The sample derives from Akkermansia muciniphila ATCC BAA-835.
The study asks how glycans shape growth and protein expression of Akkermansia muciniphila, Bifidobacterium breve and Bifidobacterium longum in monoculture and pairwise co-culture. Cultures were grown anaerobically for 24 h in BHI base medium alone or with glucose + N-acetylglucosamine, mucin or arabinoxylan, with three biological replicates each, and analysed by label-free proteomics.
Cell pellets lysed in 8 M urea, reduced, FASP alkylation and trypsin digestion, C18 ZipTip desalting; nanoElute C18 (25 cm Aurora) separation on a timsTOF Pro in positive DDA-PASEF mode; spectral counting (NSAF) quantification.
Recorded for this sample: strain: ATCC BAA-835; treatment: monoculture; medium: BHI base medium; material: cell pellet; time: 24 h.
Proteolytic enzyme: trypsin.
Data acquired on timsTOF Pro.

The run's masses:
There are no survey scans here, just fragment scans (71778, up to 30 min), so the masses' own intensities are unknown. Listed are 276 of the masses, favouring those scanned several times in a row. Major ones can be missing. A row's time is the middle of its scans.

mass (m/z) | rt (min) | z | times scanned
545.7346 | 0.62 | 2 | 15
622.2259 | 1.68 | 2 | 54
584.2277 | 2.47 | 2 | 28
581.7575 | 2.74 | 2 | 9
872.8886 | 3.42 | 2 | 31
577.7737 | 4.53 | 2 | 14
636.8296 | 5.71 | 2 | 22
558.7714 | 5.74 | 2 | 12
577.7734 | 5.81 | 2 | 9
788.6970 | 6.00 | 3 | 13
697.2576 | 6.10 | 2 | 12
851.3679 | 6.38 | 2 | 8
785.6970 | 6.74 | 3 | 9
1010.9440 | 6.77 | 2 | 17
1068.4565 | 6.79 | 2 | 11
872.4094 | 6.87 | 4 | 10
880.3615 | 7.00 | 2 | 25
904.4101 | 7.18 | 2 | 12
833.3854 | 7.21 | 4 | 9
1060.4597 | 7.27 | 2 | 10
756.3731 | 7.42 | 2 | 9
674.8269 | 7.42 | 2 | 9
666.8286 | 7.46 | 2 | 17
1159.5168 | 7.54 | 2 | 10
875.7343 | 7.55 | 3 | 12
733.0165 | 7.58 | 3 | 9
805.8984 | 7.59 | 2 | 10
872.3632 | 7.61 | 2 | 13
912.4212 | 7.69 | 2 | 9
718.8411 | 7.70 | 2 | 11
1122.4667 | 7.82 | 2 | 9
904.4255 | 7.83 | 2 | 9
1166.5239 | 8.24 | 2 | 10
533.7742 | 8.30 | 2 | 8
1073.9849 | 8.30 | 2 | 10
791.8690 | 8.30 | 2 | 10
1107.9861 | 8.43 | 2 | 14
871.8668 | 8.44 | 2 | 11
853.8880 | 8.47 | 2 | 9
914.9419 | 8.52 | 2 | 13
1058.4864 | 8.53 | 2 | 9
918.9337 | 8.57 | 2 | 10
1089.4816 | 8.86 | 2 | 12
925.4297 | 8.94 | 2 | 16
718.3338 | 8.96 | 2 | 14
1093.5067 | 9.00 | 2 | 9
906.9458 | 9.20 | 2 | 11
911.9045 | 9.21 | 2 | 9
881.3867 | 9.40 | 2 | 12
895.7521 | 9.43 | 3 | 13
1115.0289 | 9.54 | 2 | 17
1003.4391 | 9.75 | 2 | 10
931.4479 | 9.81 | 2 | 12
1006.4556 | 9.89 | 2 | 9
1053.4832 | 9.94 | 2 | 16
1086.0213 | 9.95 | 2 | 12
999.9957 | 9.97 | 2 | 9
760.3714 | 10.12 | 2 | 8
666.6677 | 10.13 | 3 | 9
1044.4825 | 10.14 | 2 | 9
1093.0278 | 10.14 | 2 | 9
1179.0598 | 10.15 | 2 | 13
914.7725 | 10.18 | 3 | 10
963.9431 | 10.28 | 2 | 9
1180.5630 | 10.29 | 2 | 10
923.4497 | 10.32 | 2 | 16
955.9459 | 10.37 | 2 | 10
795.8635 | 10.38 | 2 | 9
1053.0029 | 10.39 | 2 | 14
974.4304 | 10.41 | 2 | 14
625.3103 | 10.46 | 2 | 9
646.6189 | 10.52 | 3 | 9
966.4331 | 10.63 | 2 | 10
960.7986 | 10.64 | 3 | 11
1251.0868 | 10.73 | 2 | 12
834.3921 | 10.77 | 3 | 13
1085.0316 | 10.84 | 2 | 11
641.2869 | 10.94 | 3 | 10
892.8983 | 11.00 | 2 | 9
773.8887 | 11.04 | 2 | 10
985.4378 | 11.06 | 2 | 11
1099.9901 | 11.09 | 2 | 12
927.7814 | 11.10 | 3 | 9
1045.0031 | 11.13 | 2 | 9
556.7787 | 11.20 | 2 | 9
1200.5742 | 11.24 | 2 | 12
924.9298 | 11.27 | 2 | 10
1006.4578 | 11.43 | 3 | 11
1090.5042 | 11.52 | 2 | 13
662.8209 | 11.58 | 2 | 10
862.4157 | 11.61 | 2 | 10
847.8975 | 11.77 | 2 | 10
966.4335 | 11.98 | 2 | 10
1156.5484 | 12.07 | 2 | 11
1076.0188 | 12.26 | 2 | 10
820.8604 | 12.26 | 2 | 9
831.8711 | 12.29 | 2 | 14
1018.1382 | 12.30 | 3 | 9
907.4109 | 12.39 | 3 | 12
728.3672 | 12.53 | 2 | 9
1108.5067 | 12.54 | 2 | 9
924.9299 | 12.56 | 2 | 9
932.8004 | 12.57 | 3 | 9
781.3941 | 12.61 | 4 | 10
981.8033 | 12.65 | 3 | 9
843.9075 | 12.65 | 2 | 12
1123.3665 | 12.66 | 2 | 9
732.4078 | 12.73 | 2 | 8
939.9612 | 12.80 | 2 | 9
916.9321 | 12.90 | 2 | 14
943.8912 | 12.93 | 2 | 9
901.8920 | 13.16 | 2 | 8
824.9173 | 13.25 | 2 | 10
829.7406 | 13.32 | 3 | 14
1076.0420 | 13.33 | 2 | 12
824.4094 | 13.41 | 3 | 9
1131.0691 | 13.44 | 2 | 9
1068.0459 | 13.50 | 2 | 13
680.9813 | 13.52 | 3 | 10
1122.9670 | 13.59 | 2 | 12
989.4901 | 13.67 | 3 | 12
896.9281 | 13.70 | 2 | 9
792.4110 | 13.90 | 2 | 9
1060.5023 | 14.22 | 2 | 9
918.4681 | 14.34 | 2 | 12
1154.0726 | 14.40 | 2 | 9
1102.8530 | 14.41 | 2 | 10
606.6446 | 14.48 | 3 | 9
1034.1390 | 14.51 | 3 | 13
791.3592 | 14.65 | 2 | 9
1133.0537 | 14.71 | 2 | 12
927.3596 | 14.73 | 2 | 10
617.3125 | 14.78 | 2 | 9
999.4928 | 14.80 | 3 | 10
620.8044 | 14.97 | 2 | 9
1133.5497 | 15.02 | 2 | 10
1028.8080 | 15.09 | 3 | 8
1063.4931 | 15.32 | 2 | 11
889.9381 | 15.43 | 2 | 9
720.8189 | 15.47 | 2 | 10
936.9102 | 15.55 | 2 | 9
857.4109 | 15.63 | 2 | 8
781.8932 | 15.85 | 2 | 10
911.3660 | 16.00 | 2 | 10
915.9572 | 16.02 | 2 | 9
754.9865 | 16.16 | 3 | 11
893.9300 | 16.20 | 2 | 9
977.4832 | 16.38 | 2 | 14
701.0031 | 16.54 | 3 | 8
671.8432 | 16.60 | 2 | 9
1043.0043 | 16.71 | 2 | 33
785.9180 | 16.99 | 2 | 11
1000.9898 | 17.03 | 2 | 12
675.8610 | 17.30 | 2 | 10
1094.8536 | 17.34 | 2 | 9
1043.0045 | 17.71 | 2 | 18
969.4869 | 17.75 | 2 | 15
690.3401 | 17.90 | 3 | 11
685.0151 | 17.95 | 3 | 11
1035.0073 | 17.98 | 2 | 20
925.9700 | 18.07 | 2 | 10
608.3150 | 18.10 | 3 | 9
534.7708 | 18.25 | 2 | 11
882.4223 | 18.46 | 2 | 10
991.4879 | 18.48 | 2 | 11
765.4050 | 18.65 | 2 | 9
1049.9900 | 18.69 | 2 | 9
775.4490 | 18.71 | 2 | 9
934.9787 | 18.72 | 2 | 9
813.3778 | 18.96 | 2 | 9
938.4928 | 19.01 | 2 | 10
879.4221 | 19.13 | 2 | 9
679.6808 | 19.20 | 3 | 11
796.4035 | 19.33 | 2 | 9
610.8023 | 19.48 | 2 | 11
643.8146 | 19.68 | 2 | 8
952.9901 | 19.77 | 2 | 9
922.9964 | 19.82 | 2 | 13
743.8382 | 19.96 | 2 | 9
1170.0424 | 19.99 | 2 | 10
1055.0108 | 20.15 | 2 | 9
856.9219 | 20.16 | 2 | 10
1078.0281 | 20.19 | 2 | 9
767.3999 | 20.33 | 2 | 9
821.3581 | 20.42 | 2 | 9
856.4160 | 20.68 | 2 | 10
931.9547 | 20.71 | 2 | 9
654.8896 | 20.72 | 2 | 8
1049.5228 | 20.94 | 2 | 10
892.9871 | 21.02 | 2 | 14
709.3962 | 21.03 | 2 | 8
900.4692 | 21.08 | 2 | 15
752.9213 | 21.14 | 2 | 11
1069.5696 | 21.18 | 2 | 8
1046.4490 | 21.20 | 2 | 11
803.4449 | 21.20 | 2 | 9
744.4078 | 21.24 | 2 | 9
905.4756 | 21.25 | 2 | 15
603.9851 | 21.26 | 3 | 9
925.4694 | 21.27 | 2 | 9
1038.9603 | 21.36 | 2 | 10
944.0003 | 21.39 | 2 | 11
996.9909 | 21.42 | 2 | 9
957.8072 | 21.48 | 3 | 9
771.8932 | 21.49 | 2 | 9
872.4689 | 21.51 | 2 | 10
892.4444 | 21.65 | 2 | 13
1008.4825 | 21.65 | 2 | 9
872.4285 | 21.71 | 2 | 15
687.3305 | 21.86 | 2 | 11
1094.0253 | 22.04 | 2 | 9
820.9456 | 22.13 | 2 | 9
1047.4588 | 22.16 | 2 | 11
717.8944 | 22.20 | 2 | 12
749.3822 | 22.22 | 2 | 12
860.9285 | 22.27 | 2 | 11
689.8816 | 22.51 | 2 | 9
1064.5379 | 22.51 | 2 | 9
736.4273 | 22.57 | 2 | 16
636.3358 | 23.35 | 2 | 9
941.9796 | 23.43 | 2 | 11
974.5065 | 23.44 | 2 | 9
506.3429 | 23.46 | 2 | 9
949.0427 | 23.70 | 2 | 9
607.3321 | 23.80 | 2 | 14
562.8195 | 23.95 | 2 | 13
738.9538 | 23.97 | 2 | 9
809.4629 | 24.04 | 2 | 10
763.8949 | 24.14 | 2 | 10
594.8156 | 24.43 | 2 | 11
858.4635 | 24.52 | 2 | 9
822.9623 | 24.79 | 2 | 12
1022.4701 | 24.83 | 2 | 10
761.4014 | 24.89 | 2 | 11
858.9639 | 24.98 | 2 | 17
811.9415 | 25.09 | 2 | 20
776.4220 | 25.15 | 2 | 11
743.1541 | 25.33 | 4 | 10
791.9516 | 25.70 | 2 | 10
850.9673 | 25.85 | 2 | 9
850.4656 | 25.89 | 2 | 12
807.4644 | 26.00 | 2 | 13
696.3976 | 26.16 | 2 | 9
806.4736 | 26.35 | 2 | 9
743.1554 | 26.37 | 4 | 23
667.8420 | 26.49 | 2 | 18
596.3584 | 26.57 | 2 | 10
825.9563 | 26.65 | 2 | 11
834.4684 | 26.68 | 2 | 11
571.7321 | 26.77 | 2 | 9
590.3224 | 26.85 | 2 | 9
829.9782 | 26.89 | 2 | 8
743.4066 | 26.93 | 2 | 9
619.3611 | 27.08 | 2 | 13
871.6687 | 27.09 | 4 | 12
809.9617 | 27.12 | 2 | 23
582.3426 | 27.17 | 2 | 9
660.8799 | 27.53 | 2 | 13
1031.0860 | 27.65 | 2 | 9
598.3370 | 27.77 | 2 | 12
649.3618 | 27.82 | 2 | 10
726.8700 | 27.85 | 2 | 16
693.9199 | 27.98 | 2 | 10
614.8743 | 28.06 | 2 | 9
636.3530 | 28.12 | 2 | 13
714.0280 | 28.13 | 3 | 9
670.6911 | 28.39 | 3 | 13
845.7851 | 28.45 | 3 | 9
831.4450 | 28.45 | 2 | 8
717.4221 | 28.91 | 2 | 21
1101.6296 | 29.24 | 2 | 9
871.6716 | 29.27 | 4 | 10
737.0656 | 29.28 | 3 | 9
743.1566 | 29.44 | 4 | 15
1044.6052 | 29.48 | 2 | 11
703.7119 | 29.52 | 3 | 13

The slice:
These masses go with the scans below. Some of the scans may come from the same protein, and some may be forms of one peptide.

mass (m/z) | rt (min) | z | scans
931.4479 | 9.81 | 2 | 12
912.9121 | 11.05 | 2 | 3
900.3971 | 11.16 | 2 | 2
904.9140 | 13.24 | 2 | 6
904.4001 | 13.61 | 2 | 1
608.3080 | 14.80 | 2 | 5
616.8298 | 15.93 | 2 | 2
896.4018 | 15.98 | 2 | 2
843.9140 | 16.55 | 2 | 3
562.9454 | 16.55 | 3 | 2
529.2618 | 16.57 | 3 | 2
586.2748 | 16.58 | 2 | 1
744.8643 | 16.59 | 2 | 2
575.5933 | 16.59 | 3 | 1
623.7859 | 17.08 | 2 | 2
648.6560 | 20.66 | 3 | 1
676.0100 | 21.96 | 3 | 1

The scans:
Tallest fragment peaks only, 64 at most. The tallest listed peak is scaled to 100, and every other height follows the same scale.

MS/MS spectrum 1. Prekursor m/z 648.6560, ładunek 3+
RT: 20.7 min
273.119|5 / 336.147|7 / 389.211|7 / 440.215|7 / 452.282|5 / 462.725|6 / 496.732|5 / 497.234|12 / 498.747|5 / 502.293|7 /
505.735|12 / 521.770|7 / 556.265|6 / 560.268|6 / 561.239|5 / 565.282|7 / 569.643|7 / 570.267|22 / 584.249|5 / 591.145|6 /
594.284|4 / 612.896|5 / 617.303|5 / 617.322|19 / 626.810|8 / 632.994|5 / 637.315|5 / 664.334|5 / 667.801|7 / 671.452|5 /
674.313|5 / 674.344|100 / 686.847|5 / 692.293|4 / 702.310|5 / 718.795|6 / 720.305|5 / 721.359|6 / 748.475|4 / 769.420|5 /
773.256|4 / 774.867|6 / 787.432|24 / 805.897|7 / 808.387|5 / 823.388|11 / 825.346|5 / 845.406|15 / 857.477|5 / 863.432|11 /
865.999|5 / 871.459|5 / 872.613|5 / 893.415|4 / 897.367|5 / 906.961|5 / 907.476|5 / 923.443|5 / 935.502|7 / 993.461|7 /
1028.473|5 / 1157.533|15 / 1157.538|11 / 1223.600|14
Annotated peaks: 273.12 y2-NH3; 389.21 y3; 496.73 b10-H2O(2+); 497.23 b10-NH3(2+); 502.29 y4; 505.74 b10(2+); 570.27 b11-H2O(2+); 617.32 y5; 626.81 b12-H2O(2+); 664.33 b13(2+); 674.34 y6; 769.42 y7-H2O; 787.43 y7; 805.90 y15-H2O(2+); 871.46 y16(2+); 906.96 y17(2+); 923.44 b9; 993.46 b10-NH3; 1157.54 b11
Assignment: MAIGHTPNTSFLGDLVDR
Chance of being right: 99%
Could also be: n/a
From: Thioredoxin reductase (Amuc_1269, B2URK9)

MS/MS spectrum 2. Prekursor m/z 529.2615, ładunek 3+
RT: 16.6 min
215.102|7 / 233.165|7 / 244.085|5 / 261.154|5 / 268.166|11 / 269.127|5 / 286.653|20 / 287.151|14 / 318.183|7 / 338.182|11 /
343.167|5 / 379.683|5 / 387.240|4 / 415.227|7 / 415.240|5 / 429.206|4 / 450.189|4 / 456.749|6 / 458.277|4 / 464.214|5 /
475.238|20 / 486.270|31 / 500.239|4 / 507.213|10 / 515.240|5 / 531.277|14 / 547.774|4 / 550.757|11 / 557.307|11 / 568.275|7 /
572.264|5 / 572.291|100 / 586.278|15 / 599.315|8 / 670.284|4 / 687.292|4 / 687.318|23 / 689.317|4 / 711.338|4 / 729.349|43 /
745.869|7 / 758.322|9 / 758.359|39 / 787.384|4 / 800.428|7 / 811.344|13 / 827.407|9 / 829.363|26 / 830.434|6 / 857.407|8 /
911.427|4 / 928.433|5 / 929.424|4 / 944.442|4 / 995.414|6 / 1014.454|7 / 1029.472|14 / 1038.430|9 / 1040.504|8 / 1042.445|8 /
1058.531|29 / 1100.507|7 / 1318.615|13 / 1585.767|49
Annotated peaks: 215.10 int(DV); 268.17 b3; 286.65 y4(2+); 338.18 y2; 379.68 y6(2+); 387.24 a4; 415.24 b4; 458.28 a5; 475.24 y3; 486.27 b5; 515.24 y9(2+); 550.76 y10(2+); 557.31 b6; 572.29 y4; 586.28 y11(2+); 670.28 y5-NH3; 687.32 y5; 711.34 b8-H2O; 729.35 b8; 758.36 y6; 1029.47 y9; 1100.51 y10; 1318.62 y12; 1585.77 p
Assignment: PGLFAAGDVADPHYR
Chance of being right: 99%
Could also be: n/a
From: Thioredoxin reductase (Amuc_1269, B2URK9)

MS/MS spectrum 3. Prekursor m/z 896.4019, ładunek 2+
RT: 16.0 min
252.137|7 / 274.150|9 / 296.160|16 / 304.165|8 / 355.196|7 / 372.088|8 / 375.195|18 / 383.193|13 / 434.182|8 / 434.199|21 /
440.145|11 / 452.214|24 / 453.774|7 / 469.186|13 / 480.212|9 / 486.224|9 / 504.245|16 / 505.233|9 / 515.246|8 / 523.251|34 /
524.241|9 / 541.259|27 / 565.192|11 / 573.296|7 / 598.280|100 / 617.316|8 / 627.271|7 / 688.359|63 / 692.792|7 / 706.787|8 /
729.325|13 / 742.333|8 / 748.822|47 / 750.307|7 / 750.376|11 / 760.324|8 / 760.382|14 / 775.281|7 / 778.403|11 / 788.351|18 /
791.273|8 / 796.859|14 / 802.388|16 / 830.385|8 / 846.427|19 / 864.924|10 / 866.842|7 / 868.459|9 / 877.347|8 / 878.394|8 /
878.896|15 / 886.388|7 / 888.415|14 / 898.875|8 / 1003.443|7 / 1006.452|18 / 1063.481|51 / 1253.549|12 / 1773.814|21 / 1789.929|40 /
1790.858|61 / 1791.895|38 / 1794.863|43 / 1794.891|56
Annotated peaks: 296.16 b3; 304.17 y2; 355.20 a4; 375.20 y3; 383.19 b4; 452.21 b5-H2O; 486.22 y4-H2O; 504.25 y4; 523.25 b6-H2O; 524.24 b6-NH3; 541.26 b6; 598.28 b7; 617.32 y5; 688.36 y6; 729.33 b8; 748.82 y15(2+); 796.86 y16-NH3(2+); 846.43 y8; 1006.45 y9; 1063.48 y10
Assignment: [-17.0265]-QAISSAGMGC[+57.0215]SAAIEAER
Chance of being right: 99%
Could also be: n/a
From: Thioredoxin reductase (Amuc_1269, B2URK9)

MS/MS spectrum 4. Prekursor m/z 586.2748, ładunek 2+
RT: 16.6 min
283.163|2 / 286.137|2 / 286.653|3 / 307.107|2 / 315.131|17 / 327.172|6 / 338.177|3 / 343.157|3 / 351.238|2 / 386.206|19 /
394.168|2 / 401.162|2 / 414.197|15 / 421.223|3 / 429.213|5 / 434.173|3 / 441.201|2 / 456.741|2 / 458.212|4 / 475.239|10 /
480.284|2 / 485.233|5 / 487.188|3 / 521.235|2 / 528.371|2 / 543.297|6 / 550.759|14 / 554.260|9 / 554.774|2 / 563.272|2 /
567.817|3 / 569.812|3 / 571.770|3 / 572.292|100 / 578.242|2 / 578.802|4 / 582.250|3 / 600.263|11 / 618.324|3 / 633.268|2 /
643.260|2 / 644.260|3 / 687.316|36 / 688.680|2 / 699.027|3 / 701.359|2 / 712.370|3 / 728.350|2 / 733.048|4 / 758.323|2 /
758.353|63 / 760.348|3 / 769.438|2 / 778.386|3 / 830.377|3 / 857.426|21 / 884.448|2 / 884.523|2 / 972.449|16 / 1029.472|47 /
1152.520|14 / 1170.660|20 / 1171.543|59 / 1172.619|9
Relative to scan 2, the neutral mass is about 414.23 Da lighter. Shared peaks include that scan's y2, y3, y4, y5, y6, y9 and y10(2+).
Annotated peaks: 286.14 int(DVA); 315.13 b4; 338.18 y2; 414.20 b5; 429.21 y7(2+); 458.21 y3-NH3; 475.24 y3; 485.23 b6; 550.76 y10(2+); 572.29 y4; 582.25 b7-H2O; 600.26 b7; 687.32 y5; 758.35 y6; 857.43 y7; 972.45 y8; 1029.47 y9; 1171.54 p
Assignment: AAGDVADPHYR
Chance of being right: 99%
Could also be: n/a
From: Thioredoxin reductase (Amuc_1269, B2URK9)

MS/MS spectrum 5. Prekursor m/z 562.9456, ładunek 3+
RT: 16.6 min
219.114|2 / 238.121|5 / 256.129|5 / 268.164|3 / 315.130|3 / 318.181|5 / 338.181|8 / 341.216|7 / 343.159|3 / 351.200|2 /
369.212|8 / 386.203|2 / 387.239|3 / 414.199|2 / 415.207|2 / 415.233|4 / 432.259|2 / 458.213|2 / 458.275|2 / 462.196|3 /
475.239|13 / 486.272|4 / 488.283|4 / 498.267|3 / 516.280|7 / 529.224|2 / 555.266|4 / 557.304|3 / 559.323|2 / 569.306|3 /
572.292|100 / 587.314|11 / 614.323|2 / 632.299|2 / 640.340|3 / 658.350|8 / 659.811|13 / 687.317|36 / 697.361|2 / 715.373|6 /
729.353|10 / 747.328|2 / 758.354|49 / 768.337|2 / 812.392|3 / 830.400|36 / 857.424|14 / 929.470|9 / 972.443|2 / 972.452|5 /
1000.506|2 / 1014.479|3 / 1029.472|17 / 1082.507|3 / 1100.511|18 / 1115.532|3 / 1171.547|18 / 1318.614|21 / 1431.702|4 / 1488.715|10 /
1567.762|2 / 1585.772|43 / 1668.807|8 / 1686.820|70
Relative to scan 2, this peptide measures about 101.05 Da heavier. The peaks in common include scan 2's y2, y3, y4, y5, y6, y9, y10 and y12. Shifted by that mass: that scan's b3 to 369.21 (b4 here), b4 to 516.28 (b5 here), b5 to 587.31 (b6 here), b6 to 658.35 (b7 here), b8 to 830.40 (b9 here).
Annotated peaks: 238.12 y3(2+); 256.13 b3; 268.16 int(PGL); 315.13 int(AAGD); 318.18 int(GLF); 338.18 y2; 341.22 a4; 343.16 int(AGDV); 351.20 b4-H2O; 369.21 b4; 415.23 int(PGLF); 458.21 y3-NH3; 475.24 y3; 486.27 int(PGLFA); 488.28 a5; 498.27 b5-H2O; 516.28 b5; 555.27 y4-NH3; 557.30 int(PGLFAA); 559.32 a6; 569.31 b6-H2O; 572.29 y4; 587.31 b6; 640.34 b7-H2O; 658.35 b7; 659.81 y12(2+); 687.32 y5; 697.36 b8-H2O; 715.37 b8; 758.35 y6; 812.39 b9-H2O; 830.40 b9; 857.42 y7; 929.47 b10; 972.45 y8; 1000.51 b11; 1029.47 y9; 1082.51 y10-H2O; 1100.51 y10; 1115.53 b12; 1171.55 y11; 1318.61 y12; 1431.70 y13; 1488.72 y14; 1567.76 y15-H2O; 1585.77 y15; 1686.82 p
Assignment: TPGLFAAGDVADPHYR
Chance of being right: 99%
Could also be: n/a
From: Thioredoxin reductase (Amuc_1269, B2URK9)

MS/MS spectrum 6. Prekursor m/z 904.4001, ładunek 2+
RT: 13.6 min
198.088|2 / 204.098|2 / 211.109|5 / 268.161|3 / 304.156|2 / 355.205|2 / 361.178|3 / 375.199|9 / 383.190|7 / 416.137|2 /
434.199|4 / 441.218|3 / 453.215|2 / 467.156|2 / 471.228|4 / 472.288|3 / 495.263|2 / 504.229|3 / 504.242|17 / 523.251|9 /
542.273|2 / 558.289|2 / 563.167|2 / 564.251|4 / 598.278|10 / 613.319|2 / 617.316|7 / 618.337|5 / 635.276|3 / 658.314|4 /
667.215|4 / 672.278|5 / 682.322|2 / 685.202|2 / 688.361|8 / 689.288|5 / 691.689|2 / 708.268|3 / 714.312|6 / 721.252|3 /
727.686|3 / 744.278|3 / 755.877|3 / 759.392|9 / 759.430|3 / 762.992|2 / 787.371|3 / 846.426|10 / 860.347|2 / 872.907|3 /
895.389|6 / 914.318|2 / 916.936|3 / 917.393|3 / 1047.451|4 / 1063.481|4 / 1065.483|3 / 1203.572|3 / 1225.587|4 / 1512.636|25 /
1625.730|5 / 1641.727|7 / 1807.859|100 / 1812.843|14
Against scan 3, the neutral mass is about 16.00 Da heavier. Recurring here: that scan's b7, y2, y3, y4, y5, y6, y8 and y10.
Annotated peaks: 268.16 a3; 304.16 y2; 375.20 y3; 383.19 b4; 504.24 y4; 523.25 b6-H2O; 598.28 b7; 617.32 y5; 688.36 y6; 759.39 y7; 846.43 y8; 895.39 p-H2O(2+); 1063.48 y10; 1512.64 y15; 1625.73 y16
Assignment: [-17.0265]-QAISSAGM[+15.9949]GC[+57.0215]SAAIEAER
Chance of being right: 99%
Could also be: n/a
From: Thioredoxin reductase (Amuc_1269, B2URK9)

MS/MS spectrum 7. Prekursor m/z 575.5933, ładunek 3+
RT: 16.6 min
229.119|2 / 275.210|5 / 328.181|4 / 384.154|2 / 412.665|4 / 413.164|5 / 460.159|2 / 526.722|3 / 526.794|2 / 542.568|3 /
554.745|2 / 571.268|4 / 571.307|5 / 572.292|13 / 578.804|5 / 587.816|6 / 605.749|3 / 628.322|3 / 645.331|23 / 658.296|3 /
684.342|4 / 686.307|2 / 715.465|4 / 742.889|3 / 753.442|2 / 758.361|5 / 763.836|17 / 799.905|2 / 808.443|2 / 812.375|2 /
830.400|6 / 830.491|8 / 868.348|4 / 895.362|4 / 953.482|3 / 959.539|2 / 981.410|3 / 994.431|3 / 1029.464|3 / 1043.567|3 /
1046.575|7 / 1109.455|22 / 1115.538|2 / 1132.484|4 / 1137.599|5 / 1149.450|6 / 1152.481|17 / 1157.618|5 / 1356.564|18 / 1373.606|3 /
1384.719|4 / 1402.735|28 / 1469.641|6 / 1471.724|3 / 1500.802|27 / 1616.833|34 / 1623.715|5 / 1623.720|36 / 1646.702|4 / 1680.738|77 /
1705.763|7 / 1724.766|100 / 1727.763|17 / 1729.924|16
Annotated peaks: 572.29 y4; 763.84 y14(2+); 830.40 b9; 895.36 y7; 1356.56 y12; 1469.64 y13; 1623.72 y15; 1724.77 p
Assignment: TPGLFAAGDVADPHYR and a calcium ion in place of two protons (+37.947 Da), position not fixed by the fragments
Chance of being right: 40%
Could also be: none of these, probability 60%
From: Thioredoxin reductase (Amuc_1269, B2URK9), if the peptide is right

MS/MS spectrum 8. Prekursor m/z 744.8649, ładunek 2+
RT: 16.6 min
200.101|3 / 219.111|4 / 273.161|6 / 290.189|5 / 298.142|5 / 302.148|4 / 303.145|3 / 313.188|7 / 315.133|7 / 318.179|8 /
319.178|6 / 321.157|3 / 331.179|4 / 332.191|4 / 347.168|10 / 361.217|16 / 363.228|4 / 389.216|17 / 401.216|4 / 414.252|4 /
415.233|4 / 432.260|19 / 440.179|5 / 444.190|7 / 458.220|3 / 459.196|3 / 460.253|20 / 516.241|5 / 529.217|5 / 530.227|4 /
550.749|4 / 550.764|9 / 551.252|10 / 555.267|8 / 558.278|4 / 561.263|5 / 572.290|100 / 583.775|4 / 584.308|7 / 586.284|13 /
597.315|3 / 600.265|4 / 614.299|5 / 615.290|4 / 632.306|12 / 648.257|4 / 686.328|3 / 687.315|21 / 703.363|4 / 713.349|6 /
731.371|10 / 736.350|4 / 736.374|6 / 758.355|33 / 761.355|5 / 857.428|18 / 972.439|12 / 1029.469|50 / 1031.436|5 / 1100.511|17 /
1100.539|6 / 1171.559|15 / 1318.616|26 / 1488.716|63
Compared with scan 2, this peptide measures about 97.05 Da lighter. Recurring here: scan 2's y4, y5, y6, y9, y10, y10(2+), y11(2+) and y12. Shifted by that mass: scan 2's b5 to 389.22 (b4 here), b6 to 460.25 (b5 here), b8 to 632.31 (b7 here).
Annotated peaks: 200.10 int(AAG); 219.11 int(FA); 290.19 a3; 318.18 b3; 321.16 y2-NH3; 347.17 int(FAAG); 389.22 b4; 432.26 a5; 458.22 y3-NH3; 460.25 b5; 550.76 y10(2+); 555.27 y4-NH3; 572.29 y4; 586.28 y11(2+); 614.30 b7-H2O; 632.31 b7; 687.32 y5; 713.35 b8-H2O; 731.37 b8; 736.35 p-NH3(2+); 758.36 y6; 857.43 y7; 972.44 y8; 1029.47 y9; 1100.51 y10; 1171.56 y11; 1318.62 y12; 1488.72 p
Assignment: GLFAAGDVADPHYR
Chance of being right: 99%
Could also be: n/a
From: Thioredoxin reductase (Amuc_1269, B2URK9)

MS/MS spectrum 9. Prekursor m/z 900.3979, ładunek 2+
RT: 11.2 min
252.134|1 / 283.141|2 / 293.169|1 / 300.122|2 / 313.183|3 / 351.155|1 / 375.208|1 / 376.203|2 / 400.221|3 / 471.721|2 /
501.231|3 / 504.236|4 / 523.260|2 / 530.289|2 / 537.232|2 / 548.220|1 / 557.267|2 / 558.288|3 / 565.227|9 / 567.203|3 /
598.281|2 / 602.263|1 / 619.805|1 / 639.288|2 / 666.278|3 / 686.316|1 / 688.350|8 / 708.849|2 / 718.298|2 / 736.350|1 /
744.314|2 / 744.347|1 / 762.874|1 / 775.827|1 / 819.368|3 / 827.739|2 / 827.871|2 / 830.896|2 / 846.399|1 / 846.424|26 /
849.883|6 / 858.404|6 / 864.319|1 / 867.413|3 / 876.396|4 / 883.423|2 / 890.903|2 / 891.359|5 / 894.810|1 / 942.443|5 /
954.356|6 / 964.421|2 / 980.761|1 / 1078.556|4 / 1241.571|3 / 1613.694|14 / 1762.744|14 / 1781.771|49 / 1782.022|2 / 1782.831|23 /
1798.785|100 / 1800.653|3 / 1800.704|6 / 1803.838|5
Annotated peaks: 313.18 b3; 400.22 b4; 504.24 y4; 530.29 a6; 558.29 b6; 598.28 b7-NH3; 688.35 y6; 744.31 y15(2+); 827.87 y17-NH3(2+); 846.42 y8; 954.36 b10
Assignment: QAISSAGMGC[+47.9847]SAAIEAER
Chance of being right: 30%
Could also be: none of these, probability 70%
From: Thioredoxin reductase (Amuc_1269, B2URK9), if the peptide is right

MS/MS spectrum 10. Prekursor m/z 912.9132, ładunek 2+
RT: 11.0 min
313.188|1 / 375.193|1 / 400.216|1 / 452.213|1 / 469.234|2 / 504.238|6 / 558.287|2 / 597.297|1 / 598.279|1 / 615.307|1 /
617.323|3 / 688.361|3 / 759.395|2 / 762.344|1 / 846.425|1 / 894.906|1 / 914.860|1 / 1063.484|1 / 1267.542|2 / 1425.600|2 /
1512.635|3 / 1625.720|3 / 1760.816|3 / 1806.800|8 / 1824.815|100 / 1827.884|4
Compared with scan 6, this peptide measures about 17.03 Da heavier. The peaks in common include scan 6's y4, y5, y6, y7, y8, y10, y15 and y16. Moved by the same mass: that scan's b4 to 400.22, b7 to 615.31.
Annotated peaks: 313.19 b3; 375.19 y3; 400.22 b4; 469.23 b5-H2O; 504.24 y4; 558.29 b6; 597.30 b7-H2O; 598.28 b7-NH3; 615.31 b7; 617.32 y5; 688.36 y6; 759.40 y7; 762.34 b8; 846.43 y8; 1063.48 y10; 1267.54 y12; 1425.60 y14; 1512.64 y15; 1625.72 y16; 1824.82 p
Assignment: QAISSAGM[+15.9949]GC[+57.0215]SAAIEAER
Chance of being right: 99%
Could also be: n/a
From: Thioredoxin reductase (Amuc_1269, B2URK9)

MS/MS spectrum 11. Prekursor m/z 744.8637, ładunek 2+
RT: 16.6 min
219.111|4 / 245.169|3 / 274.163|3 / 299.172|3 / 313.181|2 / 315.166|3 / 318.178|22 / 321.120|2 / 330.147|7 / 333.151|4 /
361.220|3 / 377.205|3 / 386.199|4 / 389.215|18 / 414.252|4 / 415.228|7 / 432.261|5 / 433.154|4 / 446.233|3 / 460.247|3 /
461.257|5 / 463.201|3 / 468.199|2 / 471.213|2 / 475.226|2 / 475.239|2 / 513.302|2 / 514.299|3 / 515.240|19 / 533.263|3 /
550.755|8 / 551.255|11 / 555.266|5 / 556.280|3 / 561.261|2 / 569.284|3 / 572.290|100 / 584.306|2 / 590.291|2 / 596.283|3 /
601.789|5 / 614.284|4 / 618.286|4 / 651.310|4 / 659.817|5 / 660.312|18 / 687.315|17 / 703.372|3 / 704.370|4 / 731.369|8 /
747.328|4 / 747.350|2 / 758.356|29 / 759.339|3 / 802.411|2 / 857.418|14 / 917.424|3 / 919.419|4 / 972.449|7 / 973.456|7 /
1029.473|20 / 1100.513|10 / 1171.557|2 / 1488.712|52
The same precursor as scan 8 and at about the same time. Recurring here: scan 8's y5, y6, y7, y8, y9, y10, y10(2+) and y11.
Annotated peaks: 219.11 int(FA); 318.18 b3; 361.22 a4; 389.22 b4; 432.26 a5; 460.25 b5; 475.24 y3; 515.24 y9(2+); 550.76 y10(2+); 555.27 y4-NH3; 572.29 y4; 614.28 b7-H2O; 651.31 y12-NH3(2+); 659.82 y12(2+); 687.32 y5; 703.37 a8; 731.37 b8; 758.36 y6; 802.41 b9; 857.42 y7; 917.42 b10; 972.45 y8; 973.46 y8 iso1; 1029.47 y9; 1100.51 y10; 1171.56 y11; 1488.71 p
Assignment: GLFAAGDVADPHYR
Chance of being right: 99%
Could also be: n/a
From: Thioredoxin reductase (Amuc_1269, B2URK9)

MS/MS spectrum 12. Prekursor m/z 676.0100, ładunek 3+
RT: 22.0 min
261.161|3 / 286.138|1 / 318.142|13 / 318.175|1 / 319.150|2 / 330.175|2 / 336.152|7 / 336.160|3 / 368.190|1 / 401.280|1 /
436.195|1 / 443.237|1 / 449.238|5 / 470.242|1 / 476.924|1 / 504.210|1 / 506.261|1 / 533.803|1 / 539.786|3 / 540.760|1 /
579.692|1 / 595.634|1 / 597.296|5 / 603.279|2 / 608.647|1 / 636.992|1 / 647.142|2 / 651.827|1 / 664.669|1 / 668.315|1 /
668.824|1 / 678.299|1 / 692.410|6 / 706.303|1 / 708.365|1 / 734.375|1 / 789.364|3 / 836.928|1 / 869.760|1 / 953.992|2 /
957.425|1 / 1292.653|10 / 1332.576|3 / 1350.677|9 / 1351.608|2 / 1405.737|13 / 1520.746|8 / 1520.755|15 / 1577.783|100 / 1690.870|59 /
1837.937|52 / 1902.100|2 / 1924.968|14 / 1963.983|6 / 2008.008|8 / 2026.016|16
Annotated peaks: 286.14 int(LGD); 318.14 b3-H2O; 336.15 b3; 449.24 b4; 506.26 b5; 539.79 y9(2+); 597.30 y10(2+); 603.28 b6-H2O; 692.41 y6; 734.38 b7; 836.93 y15-H2O(2+); 953.99 y17-H2O(2+); 1292.65 y11; 1405.74 y12; 1520.76 y13; 1577.78 y14; 1690.87 y15; 1837.94 y16; 1924.97 y17; 2026.02 p
Assignment: TSFLGDLVDRDDAGYIIR
Chance of being right: 99%
Could also be: n/a
From: Thioredoxin reductase (Amuc_1269, B2URK9)

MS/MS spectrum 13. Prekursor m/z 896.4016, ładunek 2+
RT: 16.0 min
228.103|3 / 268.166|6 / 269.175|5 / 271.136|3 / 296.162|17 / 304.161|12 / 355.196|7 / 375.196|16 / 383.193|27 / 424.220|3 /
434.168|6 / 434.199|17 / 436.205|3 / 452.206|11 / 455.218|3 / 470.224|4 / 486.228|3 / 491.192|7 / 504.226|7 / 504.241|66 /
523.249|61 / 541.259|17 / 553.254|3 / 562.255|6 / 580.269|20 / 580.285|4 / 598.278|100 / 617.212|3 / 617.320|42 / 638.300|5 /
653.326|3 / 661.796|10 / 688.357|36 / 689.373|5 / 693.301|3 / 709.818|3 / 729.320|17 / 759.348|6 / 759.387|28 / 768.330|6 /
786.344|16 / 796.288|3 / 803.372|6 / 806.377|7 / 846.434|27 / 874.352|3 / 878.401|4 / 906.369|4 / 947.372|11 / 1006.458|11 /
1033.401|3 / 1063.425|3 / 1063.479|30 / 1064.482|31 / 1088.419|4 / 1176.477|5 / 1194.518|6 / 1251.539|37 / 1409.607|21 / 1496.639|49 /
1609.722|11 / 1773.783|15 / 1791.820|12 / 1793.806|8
The same precursor as scan 3 and at about the same time. Recurring here: that scan's y2, y3, y4, y5, y6, y8, y9 and y10.
Annotated peaks: 268.17 a3; 296.16 b3; 304.16 y2; 355.20 a4; 375.20 y3; 383.19 b4; 452.21 b5-H2O; 470.22 b5; 486.23 y4-H2O; 504.24 y4; 523.25 b6-H2O; 541.26 b6; 580.27 b7-H2O; 598.28 b7; 617.32 y5; 661.80 y13(2+); 688.36 y6; 729.32 b8; 759.39 y7; 768.33 b9-H2O; 786.34 b9; 846.43 y8; 1006.46 y9; 1033.40 b11; 1063.48 y10; 1064.48 y10 iso1; 1194.52 y11; 1251.54 y12; 1409.61 y14; 1496.64 y15; 1609.72 y16
Assignment: [-17.0265]-QAISSAGMGC[+57.0215]SAAIEAER
Chance of being right: 99%
Could also be: n/a
From: Thioredoxin reductase (Amuc_1269, B2URK9)

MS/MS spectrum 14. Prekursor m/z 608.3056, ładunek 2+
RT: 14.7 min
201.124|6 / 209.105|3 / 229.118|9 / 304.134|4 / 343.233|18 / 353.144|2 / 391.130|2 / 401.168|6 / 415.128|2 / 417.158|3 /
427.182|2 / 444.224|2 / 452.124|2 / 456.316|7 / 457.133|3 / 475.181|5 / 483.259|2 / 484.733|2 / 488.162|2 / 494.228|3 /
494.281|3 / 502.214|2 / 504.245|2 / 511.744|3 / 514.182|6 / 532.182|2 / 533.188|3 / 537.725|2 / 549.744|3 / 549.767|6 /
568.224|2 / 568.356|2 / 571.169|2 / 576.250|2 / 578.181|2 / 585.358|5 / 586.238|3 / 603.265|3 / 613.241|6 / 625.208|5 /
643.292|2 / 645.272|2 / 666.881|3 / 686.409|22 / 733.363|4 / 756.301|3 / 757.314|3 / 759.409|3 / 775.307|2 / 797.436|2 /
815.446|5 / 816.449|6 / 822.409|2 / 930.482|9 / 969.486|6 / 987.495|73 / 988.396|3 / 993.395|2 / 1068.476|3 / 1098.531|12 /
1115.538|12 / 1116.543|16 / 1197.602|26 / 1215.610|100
Annotated peaks: 201.12 a2; 229.12 b2; 343.23 y3; 401.17 b4; 456.32 y4; 549.77 y10-H2O(2+); 585.36 y5; 613.24 b6-H2O; 686.41 y6; 797.44 y7-H2O; 815.45 y7; 930.48 y8; 969.49 y9-H2O; 987.50 y9; 1098.53 y10-H2O; 1116.54 y10; 1215.61 p
Assignment: VEGDETELPVK
Chance of being right: 99%
Could also be: n/a
From: Thioredoxin reductase (Amuc_1269, B2URK9)

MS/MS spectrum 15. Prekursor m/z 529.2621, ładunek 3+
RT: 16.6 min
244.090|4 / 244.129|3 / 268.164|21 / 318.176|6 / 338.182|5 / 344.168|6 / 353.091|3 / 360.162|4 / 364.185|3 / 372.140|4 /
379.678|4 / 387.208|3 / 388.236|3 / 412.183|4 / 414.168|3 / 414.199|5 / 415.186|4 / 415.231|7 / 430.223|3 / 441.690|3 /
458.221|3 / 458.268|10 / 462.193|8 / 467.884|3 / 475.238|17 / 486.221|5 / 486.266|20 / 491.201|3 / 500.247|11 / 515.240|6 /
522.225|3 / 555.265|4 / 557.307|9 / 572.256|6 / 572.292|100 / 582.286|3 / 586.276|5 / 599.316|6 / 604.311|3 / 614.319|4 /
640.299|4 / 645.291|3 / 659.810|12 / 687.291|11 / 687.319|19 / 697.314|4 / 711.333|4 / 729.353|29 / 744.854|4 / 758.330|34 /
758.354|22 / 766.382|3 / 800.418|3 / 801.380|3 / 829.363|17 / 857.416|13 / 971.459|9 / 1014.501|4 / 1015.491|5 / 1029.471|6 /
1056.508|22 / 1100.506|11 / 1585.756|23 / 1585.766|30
The same precursor as scan 2 and at about the same time. Recurring here: scan 2's y4, y5, y6, y6(2+), y9, y9(2+), y10 and y11(2+).
Annotated peaks: 244.09 int(AGD); 268.16 b3; 338.18 y2; 344.17 y5(2+); 379.68 y6(2+); 415.23 b4; 458.22 y3-NH3; 475.24 y3; 486.27 b5; 515.24 y9(2+); 555.27 y4-NH3; 557.31 b6; 572.29 y4; 586.28 y11(2+); 614.32 b7; 659.81 y12(2+); 687.32 y5; 711.33 b8-H2O; 729.35 b8; 744.85 y14(2+); 758.35 y6; 857.42 y7; 1014.50 b11; 1029.47 y9; 1100.51 y10; 1585.77 p
Assignment: PGLFAAGDVADPHYR
Chance of being right: 99%
Could also be: n/a
From: Thioredoxin reductase (Amuc_1269, B2URK9)

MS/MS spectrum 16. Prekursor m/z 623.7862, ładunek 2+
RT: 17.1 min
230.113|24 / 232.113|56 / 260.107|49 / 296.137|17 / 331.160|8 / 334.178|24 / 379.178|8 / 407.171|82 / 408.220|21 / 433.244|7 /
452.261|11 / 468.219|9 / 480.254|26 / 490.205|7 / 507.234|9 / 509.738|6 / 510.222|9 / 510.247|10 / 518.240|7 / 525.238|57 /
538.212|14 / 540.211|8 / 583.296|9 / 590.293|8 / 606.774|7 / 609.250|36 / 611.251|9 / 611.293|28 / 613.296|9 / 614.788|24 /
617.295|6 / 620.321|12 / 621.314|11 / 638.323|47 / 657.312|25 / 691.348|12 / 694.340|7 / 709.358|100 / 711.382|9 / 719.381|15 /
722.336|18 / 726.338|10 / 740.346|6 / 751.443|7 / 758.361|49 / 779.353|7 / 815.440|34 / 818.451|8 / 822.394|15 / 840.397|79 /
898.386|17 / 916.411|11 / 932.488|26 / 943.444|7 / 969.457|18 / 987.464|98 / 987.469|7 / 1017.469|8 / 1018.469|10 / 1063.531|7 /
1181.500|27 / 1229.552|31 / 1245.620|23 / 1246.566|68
Annotated peaks: 230.11 y2; 232.11 a2; 260.11 b2; 331.16 y3; 379.18 a3; 407.17 b3; 468.22 y4; 507.23 y5-H2O; 525.24 y5; 538.21 b4; 609.25 b5; 614.79 p-H2O(2+); 620.32 y6-H2O; 638.32 y6; 691.35 y7-H2O; 694.34 a6; 709.36 y7; 722.34 b6; 779.35 b7; 822.39 y8-H2O; 840.40 y8; 916.41 b8; 969.46 y9-H2O; 987.47 y9; 1017.47 b9; 1018.47 b9 iso1; 1246.57 p
Assignment: C[+57.0215]VFMAIGHTPN
Chance of being right: 99%
Could also be: n/a
From: Thioredoxin reductase (Amuc_1269, B2URK9)

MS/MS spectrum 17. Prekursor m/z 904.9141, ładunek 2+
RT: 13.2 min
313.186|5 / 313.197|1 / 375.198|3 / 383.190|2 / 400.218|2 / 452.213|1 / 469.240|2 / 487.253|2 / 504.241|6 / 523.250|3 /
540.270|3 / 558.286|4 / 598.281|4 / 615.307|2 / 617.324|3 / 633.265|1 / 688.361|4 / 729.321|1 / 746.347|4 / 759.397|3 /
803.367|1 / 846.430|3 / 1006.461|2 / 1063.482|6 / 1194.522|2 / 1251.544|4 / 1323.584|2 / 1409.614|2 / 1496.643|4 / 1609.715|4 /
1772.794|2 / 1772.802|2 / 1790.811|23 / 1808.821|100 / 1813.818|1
Compared with scan 10, this peptide measures about 16.00 Da lighter. The peaks in common include scan 10's b7, y3, y4, y5, y6, y7, y8 and y10. Moved by the same mass: scan 10's b8 to 746.35, y12 to 1251.54, y14 to 1409.61, y15 to 1496.64, y16 to 1609.72.
Annotated peaks: 313.19 b3; 375.20 y3; 383.19 b4-NH3; 400.22 b4; 469.24 b5-H2O; 487.25 b5; 504.24 y4; 558.29 b6; 598.28 b7-NH3; 615.31 b7; 617.32 y5; 688.36 y6; 729.32 b8-NH3; 746.35 b8; 759.40 y7; 803.37 b9; 846.43 y8; 1006.46 y9; 1063.48 y10; 1194.52 y11; 1251.54 y12; 1409.61 y14; 1496.64 y15; 1609.72 y16; 1808.82 p
Assignment: QAISSAGMGC[+57.0215]SAAIEAER
Chance of being right: 99%
Could also be: n/a
From: Thioredoxin reductase (Amuc_1269, B2URK9)

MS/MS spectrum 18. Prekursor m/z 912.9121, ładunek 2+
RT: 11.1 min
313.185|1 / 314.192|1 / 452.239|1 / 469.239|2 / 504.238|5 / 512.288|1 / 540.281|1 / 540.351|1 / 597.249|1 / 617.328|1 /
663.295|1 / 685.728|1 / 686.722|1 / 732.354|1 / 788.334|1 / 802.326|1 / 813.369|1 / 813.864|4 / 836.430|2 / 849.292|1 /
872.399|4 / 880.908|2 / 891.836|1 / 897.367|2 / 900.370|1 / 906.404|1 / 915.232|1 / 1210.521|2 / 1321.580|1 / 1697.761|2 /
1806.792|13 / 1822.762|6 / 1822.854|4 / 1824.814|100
Same precursor as scan 10 and at about the same time. Recurring here: scan 10's b3, y4 and y5.
Annotated peaks: 313.19 b3; 469.24 b5-H2O; 504.24 y4; 540.28 b6-H2O; 597.25 y11-NH3(2+); 617.33 y5; 802.33 b9-NH3; 813.37 y16(2+); 880.91 p-CH4SO(2+); 1210.52 y11; 1321.58 b14; 1824.81 p
Assignment: QAISSAGM[+15.9949]GC[+57.0215]SAAIEAER
Chance of being right: 90%
Could also be: n/a
From: Thioredoxin reductase (Amuc_1269, B2URK9)

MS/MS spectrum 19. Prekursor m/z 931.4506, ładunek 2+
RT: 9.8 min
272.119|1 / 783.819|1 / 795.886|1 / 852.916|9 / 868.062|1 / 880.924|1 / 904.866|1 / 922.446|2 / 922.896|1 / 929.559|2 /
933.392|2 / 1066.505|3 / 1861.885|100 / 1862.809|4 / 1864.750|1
Annotated peaks: no ion series assigned
Assignment: unidentified

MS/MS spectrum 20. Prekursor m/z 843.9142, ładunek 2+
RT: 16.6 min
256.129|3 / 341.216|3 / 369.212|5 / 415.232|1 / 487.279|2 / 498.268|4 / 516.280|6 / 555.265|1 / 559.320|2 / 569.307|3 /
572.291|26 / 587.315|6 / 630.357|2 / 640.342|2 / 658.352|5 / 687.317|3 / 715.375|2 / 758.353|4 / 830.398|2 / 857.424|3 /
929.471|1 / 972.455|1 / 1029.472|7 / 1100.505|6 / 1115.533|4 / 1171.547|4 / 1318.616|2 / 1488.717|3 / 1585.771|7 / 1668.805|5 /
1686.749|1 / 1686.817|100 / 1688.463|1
The same neutral mass as scan 5, in a different charge state and at about the same time. Recurring here: scan 5's y7, y8, y9, y10, y11, y12, y14 and y15.
Annotated peaks: 256.13 b3; 341.22 a4; 369.21 b4; 415.23 int(PGLF); 498.27 b5-H2O; 516.28 b5; 555.27 y4-NH3; 559.32 a6; 569.31 b6-H2O; 572.29 y4; 587.32 b6; 630.36 a7; 640.34 b7-H2O; 658.35 b7; 687.32 y5; 715.38 b8; 758.35 y6; 830.40 b9; 857.42 y7; 929.47 b10; 972.46 y8; 1029.47 y9; 1100.51 y10; 1115.53 b12; 1171.55 y11; 1318.62 y12; 1488.72 y14; 1585.77 y15; 1686.82 p
Assignment: TPGLFAAGDVADPHYR
Chance of being right: 99%
Could also be: n/a
From: Thioredoxin reductase (Amuc_1269, B2URK9)

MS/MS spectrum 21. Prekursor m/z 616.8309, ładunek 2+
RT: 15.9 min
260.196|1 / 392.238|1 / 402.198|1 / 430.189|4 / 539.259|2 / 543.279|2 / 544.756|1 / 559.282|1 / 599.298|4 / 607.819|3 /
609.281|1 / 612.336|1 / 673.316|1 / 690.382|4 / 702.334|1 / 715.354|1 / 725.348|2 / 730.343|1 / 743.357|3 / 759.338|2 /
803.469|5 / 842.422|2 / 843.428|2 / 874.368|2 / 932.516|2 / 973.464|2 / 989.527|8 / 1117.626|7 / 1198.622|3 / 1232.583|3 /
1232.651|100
Annotated peaks: 260.20 y2; 402.20 a4; 430.19 b4; 543.28 b5; 607.82 p-H2O(2+); 690.38 y6; 725.35 b7-H2O; 743.36 b7; 803.47 y7; 842.42 b8; 843.43 b8 iso1; 932.52 y8; 973.46 b9; 989.53 y9; 1117.63 y10; 1232.65 p
Assignment: DKGELEAVMLK
Chance of being right: 99%
Could also be: n/a
From: Thioredoxin reductase (Amuc_1269, B2URK9)

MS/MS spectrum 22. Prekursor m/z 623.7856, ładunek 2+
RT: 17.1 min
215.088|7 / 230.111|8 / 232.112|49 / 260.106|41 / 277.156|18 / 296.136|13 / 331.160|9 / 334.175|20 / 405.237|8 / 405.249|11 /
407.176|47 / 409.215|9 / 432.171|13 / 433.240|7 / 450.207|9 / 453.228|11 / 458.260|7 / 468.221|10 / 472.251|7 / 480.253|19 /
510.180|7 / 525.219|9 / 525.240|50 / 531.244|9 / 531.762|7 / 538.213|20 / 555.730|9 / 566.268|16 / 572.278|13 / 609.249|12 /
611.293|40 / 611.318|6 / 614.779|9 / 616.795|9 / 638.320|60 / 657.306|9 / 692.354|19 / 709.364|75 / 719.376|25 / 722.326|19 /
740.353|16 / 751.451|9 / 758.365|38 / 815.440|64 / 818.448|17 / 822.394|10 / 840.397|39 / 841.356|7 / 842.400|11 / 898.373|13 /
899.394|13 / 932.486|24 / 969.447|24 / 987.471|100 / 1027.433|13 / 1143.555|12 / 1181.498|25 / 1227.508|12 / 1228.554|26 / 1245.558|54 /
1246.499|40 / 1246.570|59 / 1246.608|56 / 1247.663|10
Same precursor as scan 16 and at about the same time. The peaks in common include scan 16's y2, y3, y4, y5, y6, y7, y8 and y9.
Annotated peaks: 230.11 y2; 232.11 a2; 260.11 b2; 296.14 int(GHT); 331.16 y3; 407.18 b3; 409.22 int(IGHT); 450.21 y4-H2O; 468.22 y4; 525.24 y5; 538.21 b4; 609.25 b5; 614.78 p-H2O(2+); 638.32 y6; 709.36 y7; 722.33 b6; 822.39 y8-H2O; 840.40 y8; 969.45 y9-H2O; 987.47 y9; 1246.57 p
Assignment: C[+57.0215]VFMAIGHTPN
Chance of being right: 99%
Could also be: n/a
From: Thioredoxin reductase (Amuc_1269, B2URK9)

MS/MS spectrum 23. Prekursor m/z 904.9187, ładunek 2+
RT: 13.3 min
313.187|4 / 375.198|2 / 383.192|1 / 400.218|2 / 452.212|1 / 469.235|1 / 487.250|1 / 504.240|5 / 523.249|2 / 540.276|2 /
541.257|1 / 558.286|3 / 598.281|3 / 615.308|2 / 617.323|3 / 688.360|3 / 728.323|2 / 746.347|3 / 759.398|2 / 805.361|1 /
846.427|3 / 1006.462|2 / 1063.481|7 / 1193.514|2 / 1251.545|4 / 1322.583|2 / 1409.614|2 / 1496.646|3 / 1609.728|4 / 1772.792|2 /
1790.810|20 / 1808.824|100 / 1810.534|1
The same precursor as scan 17 and at about the same time. Recurring here: that scan's y7, y8, y9, y10, y12, y14, y15 and y16.
Annotated peaks: 313.19 b3; 375.20 y3; 383.19 b4-NH3; 400.22 b4; 469.24 b5-H2O; 487.25 b5; 504.24 y4; 540.28 b6-H2O; 541.26 b6-NH3; 558.29 b6; 598.28 b7-NH3; 615.31 b7; 617.32 y5; 688.36 y6; 746.35 b8; 759.40 y7; 805.36 y16(2+); 846.43 y8; 1006.46 y9; 1063.48 y10; 1251.55 y12; 1322.58 y13; 1409.61 y14; 1496.65 y15; 1609.73 y16; 1808.82 p
Assignment: QAISSAGMGC[+57.0215]SAAIEAER
Chance of being right: 99%
Could also be: n/a
From: Thioredoxin reductase (Amuc_1269, B2URK9)

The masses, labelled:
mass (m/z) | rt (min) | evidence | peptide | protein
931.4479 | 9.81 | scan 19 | no label | -
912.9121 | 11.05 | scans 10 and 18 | QAISSAGM[+15.9949]GC[+57.0215]SAAIEAER | Thioredoxin reductase (B2URK9)
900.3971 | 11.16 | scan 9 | QAISSAGMGC[+47.9847]SAAIEAER (only a guess) | Thioredoxin reductase (B2URK9), if the peptide is right
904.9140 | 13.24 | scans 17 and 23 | QAISSAGMGC[+57.0215]SAAIEAER | Thioredoxin reductase (B2URK9)
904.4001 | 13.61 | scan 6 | [-17.0265]-QAISSAGM[+15.9949]GC[+57.0215]SAAIEAER | Thioredoxin reductase (B2URK9)
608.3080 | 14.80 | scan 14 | VEGDETELPVK | Thioredoxin reductase (B2URK9)
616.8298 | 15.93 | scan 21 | DKGELEAVMLK | Thioredoxin reductase (B2URK9)
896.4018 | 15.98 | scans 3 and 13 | [-17.0265]-QAISSAGMGC[+57.0215]SAAIEAER | Thioredoxin reductase (B2URK9)
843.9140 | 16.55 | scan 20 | TPGLFAAGDVADPHYR | Thioredoxin reductase (B2URK9)
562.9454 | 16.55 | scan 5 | TPGLFAAGDVADPHYR | Thioredoxin reductase (B2URK9)
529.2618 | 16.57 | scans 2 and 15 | PGLFAAGDVADPHYR | Thioredoxin reductase (B2URK9)
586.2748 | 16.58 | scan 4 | AAGDVADPHYR | Thioredoxin reductase (B2URK9)
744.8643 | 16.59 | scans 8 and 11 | GLFAAGDVADPHYR | Thioredoxin reductase (B2URK9)
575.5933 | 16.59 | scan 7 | TPGLFAAGDVADPHYR, carrying a calcium ion in place of two protons (+37.947 Da) at an undetermined site (only a guess) | Thioredoxin reductase (B2URK9), if the peptide is right
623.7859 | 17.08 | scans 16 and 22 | C[+57.0215]VFMAIGHTPN | Thioredoxin reductase (B2URK9)
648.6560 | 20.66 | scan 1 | MAIGHTPNTSFLGDLVDR | Thioredoxin reductase (B2URK9)
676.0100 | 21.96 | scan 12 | TSFLGDLVDRDDAGYIIR | Thioredoxin reductase (B2URK9)

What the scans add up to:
- Scans 1, 2, 3, 4, 5, 6, 8, 10, 11, 12, 13, 14, 15, 16, 17, 18, 20, 21, 22 and 23: 10 peptides of Thioredoxin reductase (Amuc_1269, B2URK9). These scans cover residues 210-220, 223-262 and 271-304 of its 309 residues. Scans 7 and 9 may belong here too.